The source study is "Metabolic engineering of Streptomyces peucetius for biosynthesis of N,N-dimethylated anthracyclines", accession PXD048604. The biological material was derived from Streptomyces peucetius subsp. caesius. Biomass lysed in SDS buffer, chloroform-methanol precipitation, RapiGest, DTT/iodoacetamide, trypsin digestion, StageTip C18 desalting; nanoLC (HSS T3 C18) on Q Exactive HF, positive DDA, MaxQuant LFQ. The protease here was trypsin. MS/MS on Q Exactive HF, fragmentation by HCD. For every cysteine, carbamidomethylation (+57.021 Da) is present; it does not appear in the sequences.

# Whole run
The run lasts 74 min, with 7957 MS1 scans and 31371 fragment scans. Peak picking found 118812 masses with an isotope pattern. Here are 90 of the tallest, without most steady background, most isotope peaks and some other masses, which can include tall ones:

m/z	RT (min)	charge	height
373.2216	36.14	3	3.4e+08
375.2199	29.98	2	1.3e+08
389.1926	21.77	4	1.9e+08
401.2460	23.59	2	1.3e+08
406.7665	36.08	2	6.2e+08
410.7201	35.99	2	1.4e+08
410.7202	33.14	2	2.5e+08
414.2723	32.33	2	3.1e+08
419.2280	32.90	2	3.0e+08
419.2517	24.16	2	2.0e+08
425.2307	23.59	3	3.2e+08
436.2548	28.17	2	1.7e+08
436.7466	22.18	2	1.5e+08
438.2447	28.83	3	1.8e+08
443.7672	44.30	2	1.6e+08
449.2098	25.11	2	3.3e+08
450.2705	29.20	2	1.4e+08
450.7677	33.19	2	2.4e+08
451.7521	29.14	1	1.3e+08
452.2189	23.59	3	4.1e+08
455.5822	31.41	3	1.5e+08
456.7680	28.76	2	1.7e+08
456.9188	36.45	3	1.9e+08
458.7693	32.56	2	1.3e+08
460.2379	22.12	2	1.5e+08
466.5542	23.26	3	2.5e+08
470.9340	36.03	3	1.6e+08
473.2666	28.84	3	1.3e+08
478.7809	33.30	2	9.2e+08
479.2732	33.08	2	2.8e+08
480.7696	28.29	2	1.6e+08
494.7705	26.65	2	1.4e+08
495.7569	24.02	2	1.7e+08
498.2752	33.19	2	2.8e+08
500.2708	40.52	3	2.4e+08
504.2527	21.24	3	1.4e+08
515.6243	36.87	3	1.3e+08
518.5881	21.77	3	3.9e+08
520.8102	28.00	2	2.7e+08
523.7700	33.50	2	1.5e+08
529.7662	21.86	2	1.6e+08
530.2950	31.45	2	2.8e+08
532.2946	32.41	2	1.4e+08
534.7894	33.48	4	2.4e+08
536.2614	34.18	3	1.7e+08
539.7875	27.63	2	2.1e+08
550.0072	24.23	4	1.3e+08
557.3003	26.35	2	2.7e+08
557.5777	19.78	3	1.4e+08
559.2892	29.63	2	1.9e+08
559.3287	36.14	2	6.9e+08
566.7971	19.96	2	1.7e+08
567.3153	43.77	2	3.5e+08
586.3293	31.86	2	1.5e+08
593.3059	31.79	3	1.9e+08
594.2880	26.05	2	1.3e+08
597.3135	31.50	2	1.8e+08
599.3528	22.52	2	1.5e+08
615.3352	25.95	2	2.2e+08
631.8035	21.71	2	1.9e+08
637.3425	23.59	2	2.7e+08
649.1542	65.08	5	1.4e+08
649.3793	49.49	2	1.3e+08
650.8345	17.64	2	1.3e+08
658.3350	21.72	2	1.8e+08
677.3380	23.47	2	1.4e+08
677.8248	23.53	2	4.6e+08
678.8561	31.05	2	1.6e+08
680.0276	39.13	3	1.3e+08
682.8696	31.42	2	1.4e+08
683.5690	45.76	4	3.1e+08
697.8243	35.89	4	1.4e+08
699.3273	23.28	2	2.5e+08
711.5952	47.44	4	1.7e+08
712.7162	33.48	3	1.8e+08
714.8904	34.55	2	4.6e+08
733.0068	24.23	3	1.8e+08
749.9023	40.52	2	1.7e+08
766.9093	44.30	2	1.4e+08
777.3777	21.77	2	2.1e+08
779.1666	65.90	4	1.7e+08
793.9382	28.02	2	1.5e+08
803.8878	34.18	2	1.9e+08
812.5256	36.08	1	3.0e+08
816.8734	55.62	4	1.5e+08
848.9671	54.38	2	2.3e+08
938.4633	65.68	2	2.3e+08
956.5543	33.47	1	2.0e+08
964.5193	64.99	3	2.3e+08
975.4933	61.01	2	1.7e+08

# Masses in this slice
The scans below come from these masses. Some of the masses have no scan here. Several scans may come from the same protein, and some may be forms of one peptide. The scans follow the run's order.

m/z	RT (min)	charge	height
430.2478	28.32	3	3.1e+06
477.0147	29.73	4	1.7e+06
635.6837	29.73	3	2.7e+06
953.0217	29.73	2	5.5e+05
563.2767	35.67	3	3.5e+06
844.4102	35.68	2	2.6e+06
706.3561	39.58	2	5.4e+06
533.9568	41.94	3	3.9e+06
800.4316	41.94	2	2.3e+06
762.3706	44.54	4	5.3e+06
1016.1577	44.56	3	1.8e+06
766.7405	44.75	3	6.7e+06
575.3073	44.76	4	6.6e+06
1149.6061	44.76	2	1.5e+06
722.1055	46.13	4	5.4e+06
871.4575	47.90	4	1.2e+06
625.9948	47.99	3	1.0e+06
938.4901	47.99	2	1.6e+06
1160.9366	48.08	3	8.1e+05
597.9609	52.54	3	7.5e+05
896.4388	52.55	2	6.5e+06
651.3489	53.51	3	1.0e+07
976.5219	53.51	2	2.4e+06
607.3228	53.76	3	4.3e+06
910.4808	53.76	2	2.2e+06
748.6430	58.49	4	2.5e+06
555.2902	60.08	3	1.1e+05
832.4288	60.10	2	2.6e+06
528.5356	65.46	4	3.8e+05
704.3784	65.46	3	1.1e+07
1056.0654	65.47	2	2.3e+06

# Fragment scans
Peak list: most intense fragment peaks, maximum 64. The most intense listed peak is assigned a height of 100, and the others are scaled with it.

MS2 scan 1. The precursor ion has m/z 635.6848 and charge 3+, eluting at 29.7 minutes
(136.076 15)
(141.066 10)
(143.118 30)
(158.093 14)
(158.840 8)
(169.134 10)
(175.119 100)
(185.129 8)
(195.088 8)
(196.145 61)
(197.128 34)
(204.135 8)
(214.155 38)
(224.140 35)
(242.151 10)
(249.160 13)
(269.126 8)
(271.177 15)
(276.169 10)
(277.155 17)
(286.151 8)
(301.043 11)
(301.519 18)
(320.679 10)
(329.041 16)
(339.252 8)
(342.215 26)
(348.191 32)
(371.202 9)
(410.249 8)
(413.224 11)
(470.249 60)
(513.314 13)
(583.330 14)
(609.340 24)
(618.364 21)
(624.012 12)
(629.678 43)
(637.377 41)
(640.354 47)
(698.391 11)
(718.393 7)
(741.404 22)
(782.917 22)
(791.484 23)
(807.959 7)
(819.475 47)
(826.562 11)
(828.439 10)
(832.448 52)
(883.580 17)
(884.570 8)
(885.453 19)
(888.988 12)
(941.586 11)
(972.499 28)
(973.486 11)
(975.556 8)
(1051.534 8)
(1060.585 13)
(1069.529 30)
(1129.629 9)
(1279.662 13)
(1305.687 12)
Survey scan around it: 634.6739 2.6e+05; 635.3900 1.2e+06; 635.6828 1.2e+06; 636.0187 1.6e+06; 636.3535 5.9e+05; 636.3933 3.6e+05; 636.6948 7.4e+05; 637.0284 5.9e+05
Top hit: QLVERPLPSGSTGIGHTR - high, 99%
Peak assignments: y1-NH3 = 158.09, y1 = 175.12, internal GH = 195.09, a2 = 214.16, b2-H2O = 224.14, b2 = 242.15, y2 = 276.17, internal ER = 286.15, y6^2+ = 320.68, y7^2+ = 371.20, y3 = 413.22, y4 = 470.25, y5 = 583.33, b5-NH3 = 609.34, p-H2O^3+ = 629.68, y6 = 640.35, b14^2+ = 718.39, y7 = 741.40, y15^2+ = 782.92, b7-NH3 = 819.48, y8 = 828.44, y16^2+ = 832.45, y9 = 885.45, y17^2+ = 888.99, y10 = 972.50, y11-H2O = 1051.53, b10-NH3 = 1060.59, y11 = 1069.53, y13 = 1279.66, b13-NH3 = 1305.69

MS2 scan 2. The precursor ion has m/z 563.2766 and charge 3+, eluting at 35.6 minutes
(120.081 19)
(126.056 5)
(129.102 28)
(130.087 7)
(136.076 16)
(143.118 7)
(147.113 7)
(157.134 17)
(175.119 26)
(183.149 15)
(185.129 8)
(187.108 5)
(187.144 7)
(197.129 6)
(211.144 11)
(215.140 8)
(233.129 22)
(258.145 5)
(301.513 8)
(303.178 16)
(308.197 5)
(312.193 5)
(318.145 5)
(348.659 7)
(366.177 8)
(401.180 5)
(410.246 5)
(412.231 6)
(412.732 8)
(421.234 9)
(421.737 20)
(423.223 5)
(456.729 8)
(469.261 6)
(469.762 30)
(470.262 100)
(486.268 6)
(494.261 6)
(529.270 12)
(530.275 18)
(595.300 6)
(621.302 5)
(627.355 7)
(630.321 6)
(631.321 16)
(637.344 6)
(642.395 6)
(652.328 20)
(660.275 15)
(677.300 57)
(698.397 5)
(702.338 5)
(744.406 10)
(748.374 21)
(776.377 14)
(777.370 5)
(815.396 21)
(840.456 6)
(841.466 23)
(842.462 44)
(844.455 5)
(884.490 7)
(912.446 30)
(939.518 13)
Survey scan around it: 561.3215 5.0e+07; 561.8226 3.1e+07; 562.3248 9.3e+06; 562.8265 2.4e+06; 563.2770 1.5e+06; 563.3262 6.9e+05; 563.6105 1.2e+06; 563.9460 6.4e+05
Top hit: QRYDNVPYGTAFEK - high, 99%
Peak assignments: imm. F = 120.08, y1-H2O = 129.10, y1-NH3 = 130.09, imm. Y = 136.08, y1 = 147.11, y2-H2O = 258.15, internal PYG = 318.15, y3 = 423.22, y8^2+ = 456.73, y4 = 494.26, y5 = 595.30, y6 = 652.33, b5-NH3 = 660.28, b5 = 677.30, y12^2+ = 702.34, a6 = 748.37, b6 = 776.38, y7 = 815.40, y8 = 912.45

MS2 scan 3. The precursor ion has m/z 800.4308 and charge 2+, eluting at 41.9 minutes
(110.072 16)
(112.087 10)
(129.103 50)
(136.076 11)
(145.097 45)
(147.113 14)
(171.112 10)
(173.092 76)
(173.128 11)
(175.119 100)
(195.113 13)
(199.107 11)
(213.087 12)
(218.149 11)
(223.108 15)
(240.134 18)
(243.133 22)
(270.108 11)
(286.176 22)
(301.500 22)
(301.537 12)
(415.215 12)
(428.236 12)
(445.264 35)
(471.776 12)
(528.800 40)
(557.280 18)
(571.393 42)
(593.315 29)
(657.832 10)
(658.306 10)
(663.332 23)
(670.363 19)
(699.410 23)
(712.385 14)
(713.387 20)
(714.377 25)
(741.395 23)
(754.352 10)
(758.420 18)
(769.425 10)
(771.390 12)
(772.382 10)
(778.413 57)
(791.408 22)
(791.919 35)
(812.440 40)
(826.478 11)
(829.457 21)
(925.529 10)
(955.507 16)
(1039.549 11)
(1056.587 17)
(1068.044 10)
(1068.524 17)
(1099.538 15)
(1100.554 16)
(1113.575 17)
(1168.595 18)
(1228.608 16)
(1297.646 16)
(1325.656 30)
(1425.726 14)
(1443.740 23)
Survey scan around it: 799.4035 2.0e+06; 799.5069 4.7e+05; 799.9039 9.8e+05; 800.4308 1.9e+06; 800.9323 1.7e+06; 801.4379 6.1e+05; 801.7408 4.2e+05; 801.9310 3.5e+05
Top hit: TALEENLAAIEGGRR - fairly high, 85%; or TALEENLAALEGGRR - very low, 15%
I/L variants: identical fragment masses.
From: Cystathionine gamma-synthase (OGH68_23175, A0ABY6ID04)
Peak assignments (first sequence): imm. R-NH3 = 112.09, a2 = 145.10, b2 = 173.09, y1 = 175.12, internal LE = 243.13, b3 = 286.18, b4 = 415.22, y4-NH3 = 428.24, y4 = 445.26, y9^2+ = 471.78, y10^2+ = 528.80, y5-NH3 = 557.28, y11^2+ = 593.32, y12^2+ = 657.83, b6 = 658.31, y6-NH3 = 670.36, y13^2+ = 714.38, y7-NH3 = 741.40, b7-NH3 = 754.35, y7 = 758.42, b7 = 771.39, p-H2O^2+ = 791.41, p-NH3^2+ = 791.92, y8-NH3 = 812.44, y8 = 829.46, y9-NH3 = 925.53, y10-NH3 = 1039.55, y10 = 1056.59, y11-NH3 = 1168.60, y12-NH3 = 1297.65, b14 = 1425.73

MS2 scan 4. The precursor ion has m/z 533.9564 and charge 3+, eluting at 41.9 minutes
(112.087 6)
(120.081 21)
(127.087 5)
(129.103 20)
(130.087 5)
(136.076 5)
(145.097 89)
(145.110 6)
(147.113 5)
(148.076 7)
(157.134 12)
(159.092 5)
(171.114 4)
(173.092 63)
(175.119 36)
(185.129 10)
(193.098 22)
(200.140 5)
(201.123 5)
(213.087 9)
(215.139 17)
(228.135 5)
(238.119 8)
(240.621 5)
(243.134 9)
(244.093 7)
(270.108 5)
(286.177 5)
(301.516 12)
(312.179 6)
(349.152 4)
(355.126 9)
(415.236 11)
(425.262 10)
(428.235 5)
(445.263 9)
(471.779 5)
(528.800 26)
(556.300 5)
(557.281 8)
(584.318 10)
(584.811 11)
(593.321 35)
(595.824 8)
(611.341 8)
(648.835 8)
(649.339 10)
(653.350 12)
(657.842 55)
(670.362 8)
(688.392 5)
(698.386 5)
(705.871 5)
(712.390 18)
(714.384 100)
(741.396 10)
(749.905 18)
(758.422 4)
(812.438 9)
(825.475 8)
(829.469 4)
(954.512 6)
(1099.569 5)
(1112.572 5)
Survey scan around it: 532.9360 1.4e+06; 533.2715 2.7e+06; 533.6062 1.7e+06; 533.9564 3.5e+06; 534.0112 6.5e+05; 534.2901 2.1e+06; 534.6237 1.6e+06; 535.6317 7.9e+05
The same neutral mass as scan 3, in a different charge state and at about the same time. Shared peaks include that scan's y4, y7, y8, y9^2+, y10^2+, y11^2+, y12^2+ and y13^2+.
Top hit: TALEENLAAIEGGRR - fairly high, 85%; or TALEENLAALEGGRR - very low, 15%
I/L variants: identical fragment masses.
From: Cystathionine gamma-synthase (OGH68_23175, A0ABY6ID04)
Peak assignments (first sequence): imm. R-NH3 = 112.09, a2 = 145.10, internal AL-CO = 157.13, b2 = 173.09, y1 = 175.12, internal AL = 185.13, internal NL-CO = 200.14, internal LE-CO = 215.14, internal NL = 228.14, internal LE = 243.13, internal EN = 244.09, b3 = 286.18, y8^2+ = 415.24, y4-NH3 = 428.24, y4 = 445.26, y9^2+ = 471.78, y10^2+ = 528.80, y5-H2O = 556.30, y5-NH3 = 557.28, y11-H2O^2+ = 584.32, y11-NH3^2+ = 584.81, y11^2+ = 593.32, y12-H2O^2+ = 648.84, y12-H2O^2+ isotope = 649.34, y12^2+ = 657.84, y6-NH3 = 670.36, y13-NH3^2+ = 705.87, y13^2+ = 714.38, y7-NH3 = 741.40, y14^2+ = 749.91, y7 = 758.42, y8-NH3 = 812.44, y8 = 829.47

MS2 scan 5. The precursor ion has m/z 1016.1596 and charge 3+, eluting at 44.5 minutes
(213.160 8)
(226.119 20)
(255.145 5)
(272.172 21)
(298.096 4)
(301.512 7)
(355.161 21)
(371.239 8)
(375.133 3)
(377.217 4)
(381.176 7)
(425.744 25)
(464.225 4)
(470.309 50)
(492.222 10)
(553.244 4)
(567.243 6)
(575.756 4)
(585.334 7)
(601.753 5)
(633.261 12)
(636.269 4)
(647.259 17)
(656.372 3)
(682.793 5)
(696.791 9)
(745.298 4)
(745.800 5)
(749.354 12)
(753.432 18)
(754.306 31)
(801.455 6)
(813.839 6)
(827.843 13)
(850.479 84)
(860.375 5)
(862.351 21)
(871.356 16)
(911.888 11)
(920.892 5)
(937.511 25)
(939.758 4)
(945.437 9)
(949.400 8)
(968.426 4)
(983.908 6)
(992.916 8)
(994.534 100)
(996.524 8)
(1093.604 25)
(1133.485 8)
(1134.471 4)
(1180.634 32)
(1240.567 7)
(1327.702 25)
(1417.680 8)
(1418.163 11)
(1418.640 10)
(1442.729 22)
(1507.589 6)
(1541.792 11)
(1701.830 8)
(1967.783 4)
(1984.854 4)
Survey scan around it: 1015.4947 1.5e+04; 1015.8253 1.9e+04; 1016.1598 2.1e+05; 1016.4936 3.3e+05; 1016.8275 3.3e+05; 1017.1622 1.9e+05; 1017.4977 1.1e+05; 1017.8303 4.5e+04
Top hit: VIPQEHSGISCHCVDFSVGSPPADVVPR - high, 99%
Peak assignments: b2 = 213.16, internal PQ = 226.12, y2-NH3 = 255.15, y2 = 272.17, internal CH = 298.10, internal PQE = 355.16, y3 = 371.24, internal CVD = 375.13, y7^2+ = 377.22, internal PPAD = 381.18, y8^2+ = 425.74, y4 = 470.31, internal PQEH = 492.22, y5 = 585.33, y6 = 656.37, y7 = 753.43, y8 = 850.48, y9 = 937.51, y26^3+ = 945.44, b17-H2O^2+ = 968.43, y10 = 994.53, y11 = 1093.60, y12 = 1180.63, y23^2+ = 1240.57, y13 = 1327.70, y14 = 1442.73, y15 = 1541.79, y16 = 1701.83

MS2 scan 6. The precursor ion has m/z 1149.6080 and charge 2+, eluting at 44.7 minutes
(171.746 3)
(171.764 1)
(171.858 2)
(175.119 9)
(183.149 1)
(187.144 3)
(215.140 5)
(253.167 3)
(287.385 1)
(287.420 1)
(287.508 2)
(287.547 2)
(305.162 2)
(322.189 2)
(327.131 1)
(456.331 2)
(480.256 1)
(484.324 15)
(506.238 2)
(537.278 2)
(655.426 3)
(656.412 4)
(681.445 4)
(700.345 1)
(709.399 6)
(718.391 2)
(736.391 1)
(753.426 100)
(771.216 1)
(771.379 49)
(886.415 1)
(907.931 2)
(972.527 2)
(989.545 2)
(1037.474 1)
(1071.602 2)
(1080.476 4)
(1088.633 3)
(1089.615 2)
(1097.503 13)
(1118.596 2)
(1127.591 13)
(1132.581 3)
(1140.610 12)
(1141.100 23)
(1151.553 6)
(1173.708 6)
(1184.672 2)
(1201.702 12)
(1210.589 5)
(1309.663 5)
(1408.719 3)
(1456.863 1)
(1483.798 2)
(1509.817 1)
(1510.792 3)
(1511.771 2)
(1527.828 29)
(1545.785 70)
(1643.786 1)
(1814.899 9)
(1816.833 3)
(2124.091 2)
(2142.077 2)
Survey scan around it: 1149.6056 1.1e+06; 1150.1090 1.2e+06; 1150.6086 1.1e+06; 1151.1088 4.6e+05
Top hit: TLLRPGDHVVIPNDAYGGTFR - high, 99%
From: Cystathionine gamma-synthase (OGH68_23175, A0ABY6ID04)
Peak assignments: y1 = 175.12, a2 = 187.14, b2 = 215.14, y2-NH3 = 305.16, y2 = 322.19, internal PND = 327.13, a4 = 456.33, y4 = 480.26, b4 = 484.32, internal PGDHV = 506.24, y5 = 537.28, y6 = 700.35, b7-NH3 = 736.39, b7 = 753.43, y7 = 771.38, y8 = 886.42, y17^2+ = 907.93, b9-NH3 = 972.53, b9 = 989.55, b10-NH3 = 1071.60, y10-NH3 = 1080.48, b10 = 1088.63, y10 = 1097.50, p-H2O^2+ = 1140.61, p-NH3^2+ = 1141.10, a11 = 1173.71, b11-NH3 = 1184.67, b11 = 1201.70, y11 = 1210.59, y12 = 1309.66, y13 = 1408.72, b14-H2O = 1509.82, b14-NH3 = 1510.79, b14 = 1527.83, y14 = 1545.79, y15-NH3 = 1643.79, y17 = 1814.90, b20 = 2124.09

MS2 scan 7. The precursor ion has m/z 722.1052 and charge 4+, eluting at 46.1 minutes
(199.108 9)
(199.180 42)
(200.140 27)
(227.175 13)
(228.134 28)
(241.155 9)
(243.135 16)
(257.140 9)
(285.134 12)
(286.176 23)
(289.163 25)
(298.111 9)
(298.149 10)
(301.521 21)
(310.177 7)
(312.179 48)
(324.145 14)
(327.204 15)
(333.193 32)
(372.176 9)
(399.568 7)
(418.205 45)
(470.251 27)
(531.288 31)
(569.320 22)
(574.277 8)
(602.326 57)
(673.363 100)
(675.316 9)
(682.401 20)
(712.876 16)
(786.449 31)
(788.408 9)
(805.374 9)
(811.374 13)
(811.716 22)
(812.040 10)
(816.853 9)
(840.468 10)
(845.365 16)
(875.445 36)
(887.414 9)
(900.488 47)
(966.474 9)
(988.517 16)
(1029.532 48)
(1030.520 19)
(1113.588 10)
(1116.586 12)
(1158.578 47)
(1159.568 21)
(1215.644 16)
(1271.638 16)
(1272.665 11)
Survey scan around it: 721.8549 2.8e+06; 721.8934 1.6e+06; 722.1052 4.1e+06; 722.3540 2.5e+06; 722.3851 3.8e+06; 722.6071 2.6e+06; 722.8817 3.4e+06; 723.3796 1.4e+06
Top hit: GGYEYSRSAN(deam)PTRTALEENLAAIEGGR at M+2 - medium, 80%; or GGYEYSRSANPTRTALEENLAAIEGGR at M+3 - very low, 5%; or other - very low, 15%
The extra dalton could be deamidation or an isotope peak.
From: Cystathionine gamma-synthase (OGH68_23175, A0ABY6ID04)
Peak assignments (first sequence): y5-H2O^2+ = 257.14, internal TAL = 286.18, y3 = 289.16, internal LEE = 372.18, y4 = 418.21, y5 = 531.29, y6 = 602.33, y7 = 673.36, y8 = 786.45, y9 = 900.49, y10 = 1029.53, y11 = 1158.58

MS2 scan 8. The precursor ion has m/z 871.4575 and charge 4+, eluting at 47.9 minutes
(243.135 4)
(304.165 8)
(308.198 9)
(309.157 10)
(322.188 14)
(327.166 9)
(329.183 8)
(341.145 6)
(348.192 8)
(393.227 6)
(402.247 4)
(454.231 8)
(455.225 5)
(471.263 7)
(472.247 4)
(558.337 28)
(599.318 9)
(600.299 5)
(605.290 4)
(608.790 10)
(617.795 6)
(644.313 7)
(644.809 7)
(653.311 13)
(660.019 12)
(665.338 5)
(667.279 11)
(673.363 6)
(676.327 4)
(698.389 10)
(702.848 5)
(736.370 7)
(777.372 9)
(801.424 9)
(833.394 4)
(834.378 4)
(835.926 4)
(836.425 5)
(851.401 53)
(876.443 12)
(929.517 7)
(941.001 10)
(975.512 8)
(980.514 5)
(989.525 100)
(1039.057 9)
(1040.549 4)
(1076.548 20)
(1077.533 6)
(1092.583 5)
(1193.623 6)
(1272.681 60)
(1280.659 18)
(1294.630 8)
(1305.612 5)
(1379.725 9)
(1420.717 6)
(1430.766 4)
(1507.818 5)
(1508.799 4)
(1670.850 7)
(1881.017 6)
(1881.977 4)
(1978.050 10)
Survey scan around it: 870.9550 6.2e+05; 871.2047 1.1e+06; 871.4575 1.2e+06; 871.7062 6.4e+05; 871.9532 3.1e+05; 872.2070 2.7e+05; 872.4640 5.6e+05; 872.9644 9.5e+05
Top hit: AIHAGNTADPQTGAVVPPIYQVSTYKQDGVGGLR at M+2 - high, 99%
From: Cystathionine gamma-synthase (OGH68_23175, A0ABY6ID04)
Peak assignments: internal PPI = 308.20, internal PQT-H2O = 309.16, b3 = 322.19, internal PQT = 327.17, internal TGAV = 329.18, internal DPQ = 341.15, b4 = 393.23, y4 = 402.25, internal PQTGA = 455.23, internal PPIY = 471.26, y6 = 558.34, internal PPIYQ = 599.32, b13-H2O^2+ = 608.79, b13^2+ = 617.80, b14-H2O^2+ = 644.31, b14-H2O^2+ isotope = 644.81, b14^2+ = 653.31, y18^3+ = 660.02, b7 = 665.34, y7 = 673.36, internal PPIYQV = 698.39, b15^2+ = 702.85, b8 = 736.37, y8 = 801.42, b9-H2O = 833.39, b9-NH3 = 834.38, y15^2+ = 835.93, y15^2+ isotope = 836.43, b9 = 851.40, y9 = 929.52, y17^2+ = 941.00, y18-H2O^2+ = 980.51, y18^2+ = 989.53, y19^2+ = 1039.06, y10 = 1092.58, y11 = 1193.62, y12 = 1280.66, b14 = 1305.61, y13 = 1379.73, y15 = 1670.85, y18 = 1978.05

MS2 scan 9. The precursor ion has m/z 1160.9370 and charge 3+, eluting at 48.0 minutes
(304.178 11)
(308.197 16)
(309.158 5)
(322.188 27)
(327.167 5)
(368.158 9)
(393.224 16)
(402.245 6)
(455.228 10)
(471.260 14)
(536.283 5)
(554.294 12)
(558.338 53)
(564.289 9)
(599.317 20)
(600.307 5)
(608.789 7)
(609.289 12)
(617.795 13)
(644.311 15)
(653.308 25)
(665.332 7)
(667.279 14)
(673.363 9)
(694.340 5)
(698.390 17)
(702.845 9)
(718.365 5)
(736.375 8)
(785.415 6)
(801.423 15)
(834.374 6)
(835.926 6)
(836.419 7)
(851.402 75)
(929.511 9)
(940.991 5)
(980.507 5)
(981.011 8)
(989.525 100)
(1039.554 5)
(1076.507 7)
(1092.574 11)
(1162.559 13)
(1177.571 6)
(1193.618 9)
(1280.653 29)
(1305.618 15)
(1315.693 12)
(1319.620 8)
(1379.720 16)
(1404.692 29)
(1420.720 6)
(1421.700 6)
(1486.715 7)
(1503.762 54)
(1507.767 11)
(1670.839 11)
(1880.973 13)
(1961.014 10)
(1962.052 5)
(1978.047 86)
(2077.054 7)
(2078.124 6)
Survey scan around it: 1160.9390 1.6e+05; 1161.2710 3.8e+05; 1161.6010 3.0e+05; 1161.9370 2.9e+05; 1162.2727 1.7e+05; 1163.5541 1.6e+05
Top hit: AIHAGNTADPQTGAVVPPIYQVSTYKQDGVGGLR - high, 99%
From: Cystathionine gamma-synthase (OGH68_23175, A0ABY6ID04)
Peak assignments: b3-H2O = 304.18, internal PPI = 308.20, b3 = 322.19, internal PQT = 327.17, b4 = 393.22, y4 = 402.25, internal PQTGA = 455.23, internal PPIY = 471.26, internal PQTGAV = 554.29, y6 = 558.34, b6 = 564.29, internal PPIYQ = 599.32, b13-H2O^2+ = 608.79, b13-NH3^2+ = 609.29, b13^2+ = 617.80, b14-H2O^2+ = 644.31, b14^2+ = 653.31, b7 = 665.33, y7 = 673.36, b15-NH3^2+ = 694.34, internal PPIYQV = 698.39, b15^2+ = 702.85, b8-H2O = 718.37, b8 = 736.38, y8 = 801.42, b9-NH3 = 834.37, y15^2+ = 835.93, b9 = 851.40, y9 = 929.51, y17^2+ = 940.99, y18-H2O^2+ = 980.51, y18-NH3^2+ = 981.01, y18^2+ = 989.53, b11 = 1076.51, y10 = 1092.57, b12 = 1177.57, y11 = 1193.62, y12 = 1280.65, b14 = 1305.62, y25^2+ = 1315.69, y13 = 1379.72, b15 = 1404.69, b16-NH3 = 1486.72, b16 = 1503.76, y14 = 1507.77, y15 = 1670.84, y17 = 1880.97, y18-NH3 = 1961.01, y18 = 1978.05

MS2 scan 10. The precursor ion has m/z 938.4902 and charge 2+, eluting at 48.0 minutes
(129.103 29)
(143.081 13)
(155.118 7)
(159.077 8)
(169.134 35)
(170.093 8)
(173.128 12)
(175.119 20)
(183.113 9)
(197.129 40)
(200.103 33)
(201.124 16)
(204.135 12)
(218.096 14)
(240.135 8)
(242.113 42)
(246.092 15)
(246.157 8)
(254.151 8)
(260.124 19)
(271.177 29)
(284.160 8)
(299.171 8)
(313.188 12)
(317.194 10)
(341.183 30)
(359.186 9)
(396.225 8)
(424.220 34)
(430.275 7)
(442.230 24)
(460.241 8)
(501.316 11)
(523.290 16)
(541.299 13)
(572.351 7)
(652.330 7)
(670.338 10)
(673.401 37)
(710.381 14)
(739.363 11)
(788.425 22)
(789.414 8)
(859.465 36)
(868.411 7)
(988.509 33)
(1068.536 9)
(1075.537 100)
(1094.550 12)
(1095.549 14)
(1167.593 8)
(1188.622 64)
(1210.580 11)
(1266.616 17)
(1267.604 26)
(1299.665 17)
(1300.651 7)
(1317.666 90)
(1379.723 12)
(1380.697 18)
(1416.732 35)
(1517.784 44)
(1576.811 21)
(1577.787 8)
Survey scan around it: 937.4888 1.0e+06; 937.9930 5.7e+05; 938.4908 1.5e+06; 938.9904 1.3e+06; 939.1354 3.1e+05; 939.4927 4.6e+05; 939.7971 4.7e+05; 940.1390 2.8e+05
Top hit: TGTVTVELSEADTAALAAR - high, 99%
Peak assignments: internal AA = 143.08, b2 = 159.08, internal TV-CO = 173.13, y1 = 175.12, internal TV-H2O = 183.11, internal TV = 201.12, b3-H2O = 242.11, y2 = 246.16, b3 = 260.12, y3 = 317.19, b4-H2O = 341.18, y4 = 430.28, b5-H2O = 442.23, b5 = 460.24, y5 = 501.32, b6-H2O = 541.30, y6 = 572.35, b7-H2O = 670.34, y7 = 673.40, y8 = 788.43, y9 = 859.47, y10 = 988.51, y11 = 1075.54, y12 = 1188.62, y13-H2O = 1299.67, y13 = 1317.67, y14 = 1416.73, y15 = 1517.78

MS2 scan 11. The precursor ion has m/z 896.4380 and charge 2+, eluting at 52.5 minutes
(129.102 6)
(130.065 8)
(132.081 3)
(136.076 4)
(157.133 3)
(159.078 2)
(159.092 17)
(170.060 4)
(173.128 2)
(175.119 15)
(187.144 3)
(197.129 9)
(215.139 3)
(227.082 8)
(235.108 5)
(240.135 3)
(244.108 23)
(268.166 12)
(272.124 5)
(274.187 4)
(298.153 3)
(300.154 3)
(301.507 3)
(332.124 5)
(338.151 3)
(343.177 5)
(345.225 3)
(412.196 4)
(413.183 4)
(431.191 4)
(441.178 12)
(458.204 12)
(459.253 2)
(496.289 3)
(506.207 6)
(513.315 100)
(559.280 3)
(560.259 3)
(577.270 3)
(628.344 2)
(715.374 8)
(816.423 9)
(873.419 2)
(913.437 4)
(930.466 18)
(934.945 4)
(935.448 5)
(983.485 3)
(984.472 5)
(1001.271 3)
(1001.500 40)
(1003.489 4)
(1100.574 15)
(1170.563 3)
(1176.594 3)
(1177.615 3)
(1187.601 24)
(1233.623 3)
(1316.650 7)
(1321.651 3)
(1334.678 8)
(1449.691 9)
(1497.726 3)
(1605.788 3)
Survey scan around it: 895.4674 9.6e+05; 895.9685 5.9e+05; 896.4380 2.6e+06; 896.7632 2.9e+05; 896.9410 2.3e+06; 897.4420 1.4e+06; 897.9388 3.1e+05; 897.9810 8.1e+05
Top hit: WGVDFSVANTSDPAAVR - high, 99%
From: Cystathionine gamma-synthase (OGH68_23175, A0ABY6ID04)
Peak assignments: imm. W = 159.09, y1 = 175.12, internal FS = 235.11, internal PAA = 240.14, b2 = 244.11, internal GVD = 272.12, y2 = 274.19, b3 = 343.18, y3 = 345.23, b4 = 458.20, y5-NH3 = 496.29, y5 = 513.32, y6 = 628.34, y7 = 715.37, y8 = 816.42, y9-NH3 = 913.44, y9 = 930.47, y10-H2O = 983.49, y10-NH3 = 984.47, y10 = 1001.50, y11 = 1100.57, y12 = 1187.60, y13-H2O = 1316.65, y13 = 1334.68, y14 = 1449.69, y16 = 1605.79

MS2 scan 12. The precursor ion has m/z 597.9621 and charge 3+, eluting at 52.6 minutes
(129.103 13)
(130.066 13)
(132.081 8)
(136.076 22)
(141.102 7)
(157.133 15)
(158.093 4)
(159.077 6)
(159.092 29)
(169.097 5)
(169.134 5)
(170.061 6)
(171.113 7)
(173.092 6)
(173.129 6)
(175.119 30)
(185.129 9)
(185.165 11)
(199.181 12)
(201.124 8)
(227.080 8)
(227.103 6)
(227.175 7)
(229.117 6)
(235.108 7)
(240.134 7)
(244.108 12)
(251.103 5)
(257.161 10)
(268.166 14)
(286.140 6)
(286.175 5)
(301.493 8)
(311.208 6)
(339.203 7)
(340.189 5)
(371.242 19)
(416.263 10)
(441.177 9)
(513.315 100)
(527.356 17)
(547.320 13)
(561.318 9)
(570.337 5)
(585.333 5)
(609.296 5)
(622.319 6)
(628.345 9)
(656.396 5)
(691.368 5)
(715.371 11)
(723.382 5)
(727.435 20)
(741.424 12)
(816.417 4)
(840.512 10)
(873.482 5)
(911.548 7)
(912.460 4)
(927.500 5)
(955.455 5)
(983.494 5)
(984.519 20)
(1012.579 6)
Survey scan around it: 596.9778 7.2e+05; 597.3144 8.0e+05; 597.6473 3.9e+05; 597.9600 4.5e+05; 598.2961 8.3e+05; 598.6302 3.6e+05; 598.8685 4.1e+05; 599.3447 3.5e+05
The same neutral mass as scan 11, in a different charge state and at about the same time. Recurring here: scan 11's b2, y1, y5, y6, y7 and y8.
Top hit: WGVDFSVANTSDPAAVR - fairly high, 90%
From: Cystathionine gamma-synthase (OGH68_23175, A0ABY6ID04)
Peak assignments: y1-NH3 = 158.09, imm. W = 159.09, y1 = 175.12, internal PAA = 240.13, b2 = 244.11, y5^2+ = 257.16, internal PAAV = 339.20, y4 = 416.26, y5 = 513.32, y6 = 628.35, y7 = 715.37, y8 = 816.42, y9-H2O = 912.46, y10-H2O = 983.49
Probably co-isolated: ALTALAEPLGLK (2+), giving b2 = 185.13, b3 = 286.18, y5 = 527.36, y6 = 656.40, y7 = 727.44

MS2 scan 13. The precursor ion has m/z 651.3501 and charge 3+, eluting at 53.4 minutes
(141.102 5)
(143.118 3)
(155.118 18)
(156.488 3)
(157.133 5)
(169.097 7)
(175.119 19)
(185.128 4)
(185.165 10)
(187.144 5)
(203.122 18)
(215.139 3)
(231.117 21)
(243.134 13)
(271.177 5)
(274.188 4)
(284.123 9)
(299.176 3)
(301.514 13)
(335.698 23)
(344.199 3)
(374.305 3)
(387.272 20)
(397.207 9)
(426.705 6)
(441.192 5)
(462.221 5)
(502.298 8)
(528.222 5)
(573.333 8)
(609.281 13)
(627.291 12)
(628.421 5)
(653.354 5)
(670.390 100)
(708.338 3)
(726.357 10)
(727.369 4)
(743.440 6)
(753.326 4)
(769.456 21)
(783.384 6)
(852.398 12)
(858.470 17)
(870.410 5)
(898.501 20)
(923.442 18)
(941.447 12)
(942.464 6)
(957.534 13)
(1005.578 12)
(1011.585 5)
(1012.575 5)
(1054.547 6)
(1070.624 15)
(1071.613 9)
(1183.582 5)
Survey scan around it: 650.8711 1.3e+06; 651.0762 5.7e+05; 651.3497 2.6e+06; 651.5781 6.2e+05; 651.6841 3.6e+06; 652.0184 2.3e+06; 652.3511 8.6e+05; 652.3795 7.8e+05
Top hit: MTHASVVGSALEVPADLVR - high, 99%
From: Cystathionine gamma-synthase (OGH68_23175, A0ABY6ID04)
Peak assignments: internal PA-CO = 141.10, internal AL-CO = 157.13, internal PA = 169.10, y1 = 175.12, internal AL = 185.13, internal LE-CO = 215.14, internal LE = 243.13, y2 = 274.19, internal PAD = 284.12, y6^2+ = 335.70, y3 = 387.27, internal EVPA = 397.21, b9-H2O^2+ = 426.71, b4 = 441.19, b10-H2O^2+ = 462.22, y4 = 502.30, b5 = 528.22, y5 = 573.33, b6-H2O = 609.28, b6 = 627.29, y6 = 670.39, b7 = 726.36, y7 = 769.46, b8 = 783.38, b9-H2O = 852.40, b9 = 870.41, y8 = 898.50, b10-H2O = 923.44, b10 = 941.45, y9 = 1011.59, b11 = 1054.55, b12 = 1183.58

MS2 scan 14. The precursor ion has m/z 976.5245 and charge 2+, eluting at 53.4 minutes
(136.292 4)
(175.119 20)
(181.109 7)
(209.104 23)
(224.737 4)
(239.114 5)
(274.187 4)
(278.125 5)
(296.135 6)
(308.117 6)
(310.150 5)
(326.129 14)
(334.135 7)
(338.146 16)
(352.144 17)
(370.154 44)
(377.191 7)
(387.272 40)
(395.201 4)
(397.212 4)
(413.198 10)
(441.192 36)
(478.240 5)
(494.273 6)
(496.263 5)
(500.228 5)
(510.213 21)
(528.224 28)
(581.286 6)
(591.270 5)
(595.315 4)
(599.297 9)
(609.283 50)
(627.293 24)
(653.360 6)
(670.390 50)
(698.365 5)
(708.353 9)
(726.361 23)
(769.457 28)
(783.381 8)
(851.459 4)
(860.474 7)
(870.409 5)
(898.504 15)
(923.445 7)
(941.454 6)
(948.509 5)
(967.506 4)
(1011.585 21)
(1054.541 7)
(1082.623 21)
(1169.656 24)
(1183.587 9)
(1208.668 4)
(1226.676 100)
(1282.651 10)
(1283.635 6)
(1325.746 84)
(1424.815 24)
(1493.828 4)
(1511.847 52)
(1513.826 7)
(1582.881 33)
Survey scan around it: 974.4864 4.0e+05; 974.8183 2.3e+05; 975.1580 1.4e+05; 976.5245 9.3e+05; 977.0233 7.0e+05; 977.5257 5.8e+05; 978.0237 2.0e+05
The same neutral mass as scan 13, at another charge and at about the same time. The peaks in common include scan 13's b12, y1, y2, y3, y6, y7, y8 and y9.
Top hit: MTHASVVGSALEVPADLVR - high, 99%
From: Cystathionine gamma-synthase (OGH68_23175, A0ABY6ID04)
Peak assignments: y1 = 175.12, internal HA-CO = 181.11, internal HA = 209.10, internal TH = 239.11, y2 = 274.19, internal HAS-H2O = 278.13, internal HAS = 296.14, internal THA = 310.15, b3-H2O = 352.14, b3 = 370.15, y3 = 387.27, internal HASV = 395.20, internal EVPA = 397.21, a4 = 413.20, b4 = 441.19, a5 = 500.23, b5-H2O = 510.21, b5 = 528.22, a6 = 599.30, b6-H2O = 609.28, b6 = 627.29, y6-NH3 = 653.36, y6 = 670.39, a7 = 698.37, b7-H2O = 708.35, b7 = 726.36, y7 = 769.46, b8 = 783.38, y17^2+ = 860.47, b9 = 870.41, y8 = 898.50, b10-H2O = 923.45, b10 = 941.45, p-H2O^2+ = 967.51, y9 = 1011.59, b11 = 1054.54, y10 = 1082.62, y11 = 1169.66, b12 = 1183.59, y12-H2O = 1208.67, y12 = 1226.68, b13 = 1282.65, y13 = 1325.75, y14 = 1424.82, y15-H2O = 1493.83, y15 = 1511.85, y16 = 1582.88

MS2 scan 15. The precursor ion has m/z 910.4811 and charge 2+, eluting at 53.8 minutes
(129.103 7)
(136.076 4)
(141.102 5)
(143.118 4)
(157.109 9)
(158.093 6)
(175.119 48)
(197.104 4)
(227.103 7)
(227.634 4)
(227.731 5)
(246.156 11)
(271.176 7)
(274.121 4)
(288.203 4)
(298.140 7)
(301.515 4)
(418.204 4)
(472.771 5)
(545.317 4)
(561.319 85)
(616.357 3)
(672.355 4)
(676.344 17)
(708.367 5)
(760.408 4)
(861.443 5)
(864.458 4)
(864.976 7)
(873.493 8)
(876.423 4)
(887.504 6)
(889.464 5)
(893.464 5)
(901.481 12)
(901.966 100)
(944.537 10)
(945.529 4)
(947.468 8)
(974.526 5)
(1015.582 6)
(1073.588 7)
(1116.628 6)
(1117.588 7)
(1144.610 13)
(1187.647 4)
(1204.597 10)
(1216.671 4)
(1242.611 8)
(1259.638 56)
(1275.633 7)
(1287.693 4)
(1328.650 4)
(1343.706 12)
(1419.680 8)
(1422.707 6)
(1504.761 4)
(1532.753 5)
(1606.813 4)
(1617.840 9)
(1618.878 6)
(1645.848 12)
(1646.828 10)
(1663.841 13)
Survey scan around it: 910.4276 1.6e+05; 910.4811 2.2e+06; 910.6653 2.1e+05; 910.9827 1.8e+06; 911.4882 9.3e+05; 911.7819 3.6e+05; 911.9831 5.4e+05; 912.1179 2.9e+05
Top hit: RGLAFASGLAAEDCLLR - high, 99%
From: Cystathionine gamma-synthase (OGH68_23175, A0ABY6ID04)
Peak assignments: y1-H2O = 157.11, y1-NH3 = 158.09, y1 = 175.12, b2-NH3 = 197.10, y2-NH3 = 271.18, internal CL = 274.12, y2 = 288.20, b10^2+ = 472.77, b5 = 545.32, y4 = 561.32, b6 = 616.36, y5 = 676.34, b8 = 760.41, b9 = 873.49, y7 = 876.42, p-H2O^2+ = 901.48, p-NH3^2+ = 901.97, b10 = 944.54, y8 = 947.47, b11 = 1015.58, b12 = 1144.61, y11 = 1204.60, b13-NH3 = 1242.61, b13 = 1259.64, y12 = 1275.63, b14 = 1419.68, y13 = 1422.71, a15 = 1504.76, b15 = 1532.75, y15 = 1606.81, a16 = 1617.84, b16 = 1645.85, y16-NH3 = 1646.83, y16 = 1663.84

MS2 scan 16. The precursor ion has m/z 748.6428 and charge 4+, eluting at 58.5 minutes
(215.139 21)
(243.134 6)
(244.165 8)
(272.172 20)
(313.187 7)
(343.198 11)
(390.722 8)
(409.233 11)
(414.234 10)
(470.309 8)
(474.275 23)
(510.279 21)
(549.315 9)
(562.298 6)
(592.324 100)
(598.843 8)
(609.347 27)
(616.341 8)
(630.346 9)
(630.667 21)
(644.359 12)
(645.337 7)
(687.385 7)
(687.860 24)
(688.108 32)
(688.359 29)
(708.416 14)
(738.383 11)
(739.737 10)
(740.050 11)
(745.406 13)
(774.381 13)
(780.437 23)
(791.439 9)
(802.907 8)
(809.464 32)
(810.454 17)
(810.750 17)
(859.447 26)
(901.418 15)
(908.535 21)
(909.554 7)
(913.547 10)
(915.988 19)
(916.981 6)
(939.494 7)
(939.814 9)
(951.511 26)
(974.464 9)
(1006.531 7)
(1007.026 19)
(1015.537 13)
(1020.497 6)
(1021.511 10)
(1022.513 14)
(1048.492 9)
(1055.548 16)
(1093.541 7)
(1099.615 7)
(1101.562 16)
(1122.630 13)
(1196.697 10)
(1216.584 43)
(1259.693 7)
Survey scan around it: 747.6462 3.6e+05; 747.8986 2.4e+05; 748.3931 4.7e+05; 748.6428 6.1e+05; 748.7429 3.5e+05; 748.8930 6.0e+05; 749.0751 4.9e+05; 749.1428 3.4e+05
Top hit: LEYRPDLVDDERAAATLDRFGALVER at M+1 - fairly high, 90%
Peak assignments: a2 = 215.14, b2 = 243.13, y8^2+ = 474.28, y15^3+ = 549.32, b4 = 562.30, y16^3+ = 592.32, y11-NH3^2+ = 630.35, y17^3+ = 630.67, y24^4+ = 687.86, y24^4+ isotope = 688.11, y24^4+ 2nd isotope = 688.36, y20^3+ = 739.74, y14^2+ = 745.41, b6 = 774.38, y7 = 791.44, b25^3+ = 939.49, b18^2+ = 1022.51, b9 = 1101.56, b10 = 1216.58, y11-NH3 = 1259.69

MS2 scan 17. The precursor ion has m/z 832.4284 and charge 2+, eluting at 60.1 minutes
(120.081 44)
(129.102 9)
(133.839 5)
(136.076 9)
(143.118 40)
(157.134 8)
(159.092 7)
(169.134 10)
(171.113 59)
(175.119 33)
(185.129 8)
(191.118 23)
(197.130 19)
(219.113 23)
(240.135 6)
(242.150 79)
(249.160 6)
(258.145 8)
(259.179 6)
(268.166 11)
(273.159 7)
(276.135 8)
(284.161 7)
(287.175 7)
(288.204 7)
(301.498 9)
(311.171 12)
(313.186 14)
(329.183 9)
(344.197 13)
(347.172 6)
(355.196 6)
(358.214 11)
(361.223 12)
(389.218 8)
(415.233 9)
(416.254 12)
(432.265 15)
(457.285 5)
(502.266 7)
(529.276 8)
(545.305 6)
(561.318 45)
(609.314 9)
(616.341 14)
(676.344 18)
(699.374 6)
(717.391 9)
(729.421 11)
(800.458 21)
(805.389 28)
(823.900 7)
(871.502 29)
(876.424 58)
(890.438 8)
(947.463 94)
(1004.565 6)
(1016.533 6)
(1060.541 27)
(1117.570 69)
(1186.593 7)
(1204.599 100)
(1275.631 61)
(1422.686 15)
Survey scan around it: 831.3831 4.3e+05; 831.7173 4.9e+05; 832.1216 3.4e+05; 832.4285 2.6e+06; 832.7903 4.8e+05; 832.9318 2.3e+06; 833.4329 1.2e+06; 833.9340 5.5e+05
Relative to scan 15, the neutral mass is about 156.11 Da lighter. Shared peaks include that scan's y1, y2, y4, y5, y7, y8, y11 and y12. Shifted by that mass: scan 15's b5 to 389.22 (b4 here), b9 to 717.39 (b8 here).
Top hit: GLAFASGLAAEDCLLR - high, 99%
From: Cystathionine gamma-synthase (OGH68_23175, A0ABY6ID04)
Peak assignments: imm. F = 120.08, a2 = 143.12, internal LA-CO = 157.13, b2 = 171.11, y1 = 175.12, internal LA = 185.13, internal AF-CO = 191.12, internal AF = 219.11, internal SGL-H2O = 240.14, b3 = 242.15, internal SGL = 258.15, y2 = 288.20, internal GLAA = 313.19, internal ASGL = 329.18, a4 = 361.22, b4 = 389.22, b6-H2O = 529.28, y4 = 561.32, y5 = 676.34, b8 = 717.39, y6 = 805.39, y7 = 876.42, y8 = 947.46, y9 = 1060.54, y10 = 1117.57, y11-H2O = 1186.59, y11 = 1204.60, y12 = 1275.63

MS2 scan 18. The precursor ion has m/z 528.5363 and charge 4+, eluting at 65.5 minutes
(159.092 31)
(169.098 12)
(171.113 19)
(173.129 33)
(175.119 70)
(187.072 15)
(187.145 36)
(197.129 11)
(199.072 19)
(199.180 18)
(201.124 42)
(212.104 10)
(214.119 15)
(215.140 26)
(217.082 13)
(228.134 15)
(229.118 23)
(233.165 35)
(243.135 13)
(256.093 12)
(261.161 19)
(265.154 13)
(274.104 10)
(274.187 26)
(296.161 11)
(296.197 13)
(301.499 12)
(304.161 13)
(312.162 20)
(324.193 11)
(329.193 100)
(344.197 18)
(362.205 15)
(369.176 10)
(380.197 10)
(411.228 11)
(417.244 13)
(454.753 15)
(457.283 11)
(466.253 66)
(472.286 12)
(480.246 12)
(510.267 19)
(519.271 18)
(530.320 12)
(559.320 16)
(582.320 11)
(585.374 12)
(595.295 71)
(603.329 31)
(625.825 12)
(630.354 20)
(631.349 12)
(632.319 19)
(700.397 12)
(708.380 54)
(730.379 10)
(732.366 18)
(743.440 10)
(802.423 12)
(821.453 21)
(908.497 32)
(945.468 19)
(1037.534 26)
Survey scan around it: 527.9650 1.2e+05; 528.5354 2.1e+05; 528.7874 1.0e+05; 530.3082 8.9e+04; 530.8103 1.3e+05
Top hit: LFTLGESLGGVESLIEHPGR - high, 99%
From: Cystathionine gamma-synthase (OGH68_23175, A0ABY6ID04)
Peak assignments: internal LG = 171.11, internal SL-CO = 173.13, y1 = 175.12, internal GE = 187.07, internal TL-CO = 187.15, internal TL-H2O = 197.13, internal ES-H2O = 199.07, internal SL = 201.12, internal GGV = 214.12, internal TL = 215.14, internal ES = 217.08, internal LGG = 228.13, internal VE = 229.12, a2 = 233.17, internal IE = 243.14, internal GES-H2O = 256.09, b2 = 261.16, internal GES = 274.10, y3-NH3 = 312.16, y3 = 329.19, b3-H2O = 344.20, b3 = 362.21, y7^2+ = 411.23, y8^2+ = 454.75, b4-H2O = 457.28, y4 = 466.25, y9-H2O^2+ = 510.27, y9^2+ = 519.27, y5 = 595.30, y12^2+ = 625.83, y6 = 708.38, b7-H2O = 730.38, y7 = 821.45, y8 = 908.50, y9 = 1037.53

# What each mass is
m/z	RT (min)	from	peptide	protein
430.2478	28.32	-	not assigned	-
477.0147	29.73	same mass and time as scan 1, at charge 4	QLVERPLPSGSTGIGHTR	-
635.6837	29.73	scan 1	QLVERPLPSGSTGIGHTR	-
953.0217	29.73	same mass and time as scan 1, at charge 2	QLVERPLPSGSTGIGHTR	-
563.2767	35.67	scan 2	QRYDNVPYGTAFEK	-
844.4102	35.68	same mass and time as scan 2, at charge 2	QRYDNVPYGTAFEK	-
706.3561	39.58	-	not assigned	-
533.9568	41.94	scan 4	TALEENLAAIEGGRR	Cystathionine gamma-synthase (A0ABY6ID04)
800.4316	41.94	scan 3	TALEENLAAIEGGRR	Cystathionine gamma-synthase (A0ABY6ID04)
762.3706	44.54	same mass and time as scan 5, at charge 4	VIPQEHSGISCHCVDFSVGSPPADVVPR	-
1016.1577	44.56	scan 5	VIPQEHSGISCHCVDFSVGSPPADVVPR	-
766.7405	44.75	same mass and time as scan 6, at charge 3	TLLRPGDHVVIPNDAYGGTFR	Cystathionine gamma-synthase (A0ABY6ID04)
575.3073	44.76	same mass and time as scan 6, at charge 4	TLLRPGDHVVIPNDAYGGTFR	Cystathionine gamma-synthase (A0ABY6ID04)
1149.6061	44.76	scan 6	TLLRPGDHVVIPNDAYGGTFR	Cystathionine gamma-synthase (A0ABY6ID04)
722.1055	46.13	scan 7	GGYEYSRSAN(deam)PTRTALEENLAAIEGGR at M+2 (uncertain)	Cystathionine gamma-synthase (A0ABY6ID04)
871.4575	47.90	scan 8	AIHAGNTADPQTGAVVPPIYQVSTYKQDGVGGLR at M+2	Cystathionine gamma-synthase (A0ABY6ID04)
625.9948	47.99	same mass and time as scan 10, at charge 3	TGTVTVELSEADTAALAAR	-
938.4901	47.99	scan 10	TGTVTVELSEADTAALAAR	-
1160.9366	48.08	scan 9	AIHAGNTADPQTGAVVPPIYQVSTYKQDGVGGLR	Cystathionine gamma-synthase (A0ABY6ID04)
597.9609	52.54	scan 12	WGVDFSVANTSDPAAVR	Cystathionine gamma-synthase (A0ABY6ID04)
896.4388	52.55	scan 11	WGVDFSVANTSDPAAVR	Cystathionine gamma-synthase (A0ABY6ID04)
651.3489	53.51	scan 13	MTHASVVGSALEVPADLVR	Cystathionine gamma-synthase (A0ABY6ID04)
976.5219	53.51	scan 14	MTHASVVGSALEVPADLVR	Cystathionine gamma-synthase (A0ABY6ID04)
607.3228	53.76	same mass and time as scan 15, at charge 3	RGLAFASGLAAEDCLLR	Cystathionine gamma-synthase (A0ABY6ID04)
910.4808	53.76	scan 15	RGLAFASGLAAEDCLLR	Cystathionine gamma-synthase (A0ABY6ID04)
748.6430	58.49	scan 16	LEYRPDLVDDERAAATLDRFGALVER at M+1	-
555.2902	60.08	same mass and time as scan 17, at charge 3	GLAFASGLAAEDCLLR	Cystathionine gamma-synthase (A0ABY6ID04)
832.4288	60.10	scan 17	GLAFASGLAAEDCLLR	Cystathionine gamma-synthase (A0ABY6ID04)
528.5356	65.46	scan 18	LFTLGESLGGVESLIEHPGR	Cystathionine gamma-synthase (A0ABY6ID04)
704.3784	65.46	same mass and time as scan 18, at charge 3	LFTLGESLGGVESLIEHPGR	Cystathionine gamma-synthase (A0ABY6ID04)
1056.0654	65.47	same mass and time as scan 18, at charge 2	LFTLGESLGGVESLIEHPGR	Cystathionine gamma-synthase (A0ABY6ID04)

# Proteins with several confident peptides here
- Scans 3, 4, 6, 7, 8, 9, 11, 12, 13, 14, 15, 17 and 18: 9 peptides of Cystathionine gamma-synthase (OGH68_23175, A0ABY6ID04). These scans cover residues 14-112, 121-137 and 326-364 of its 384 residues.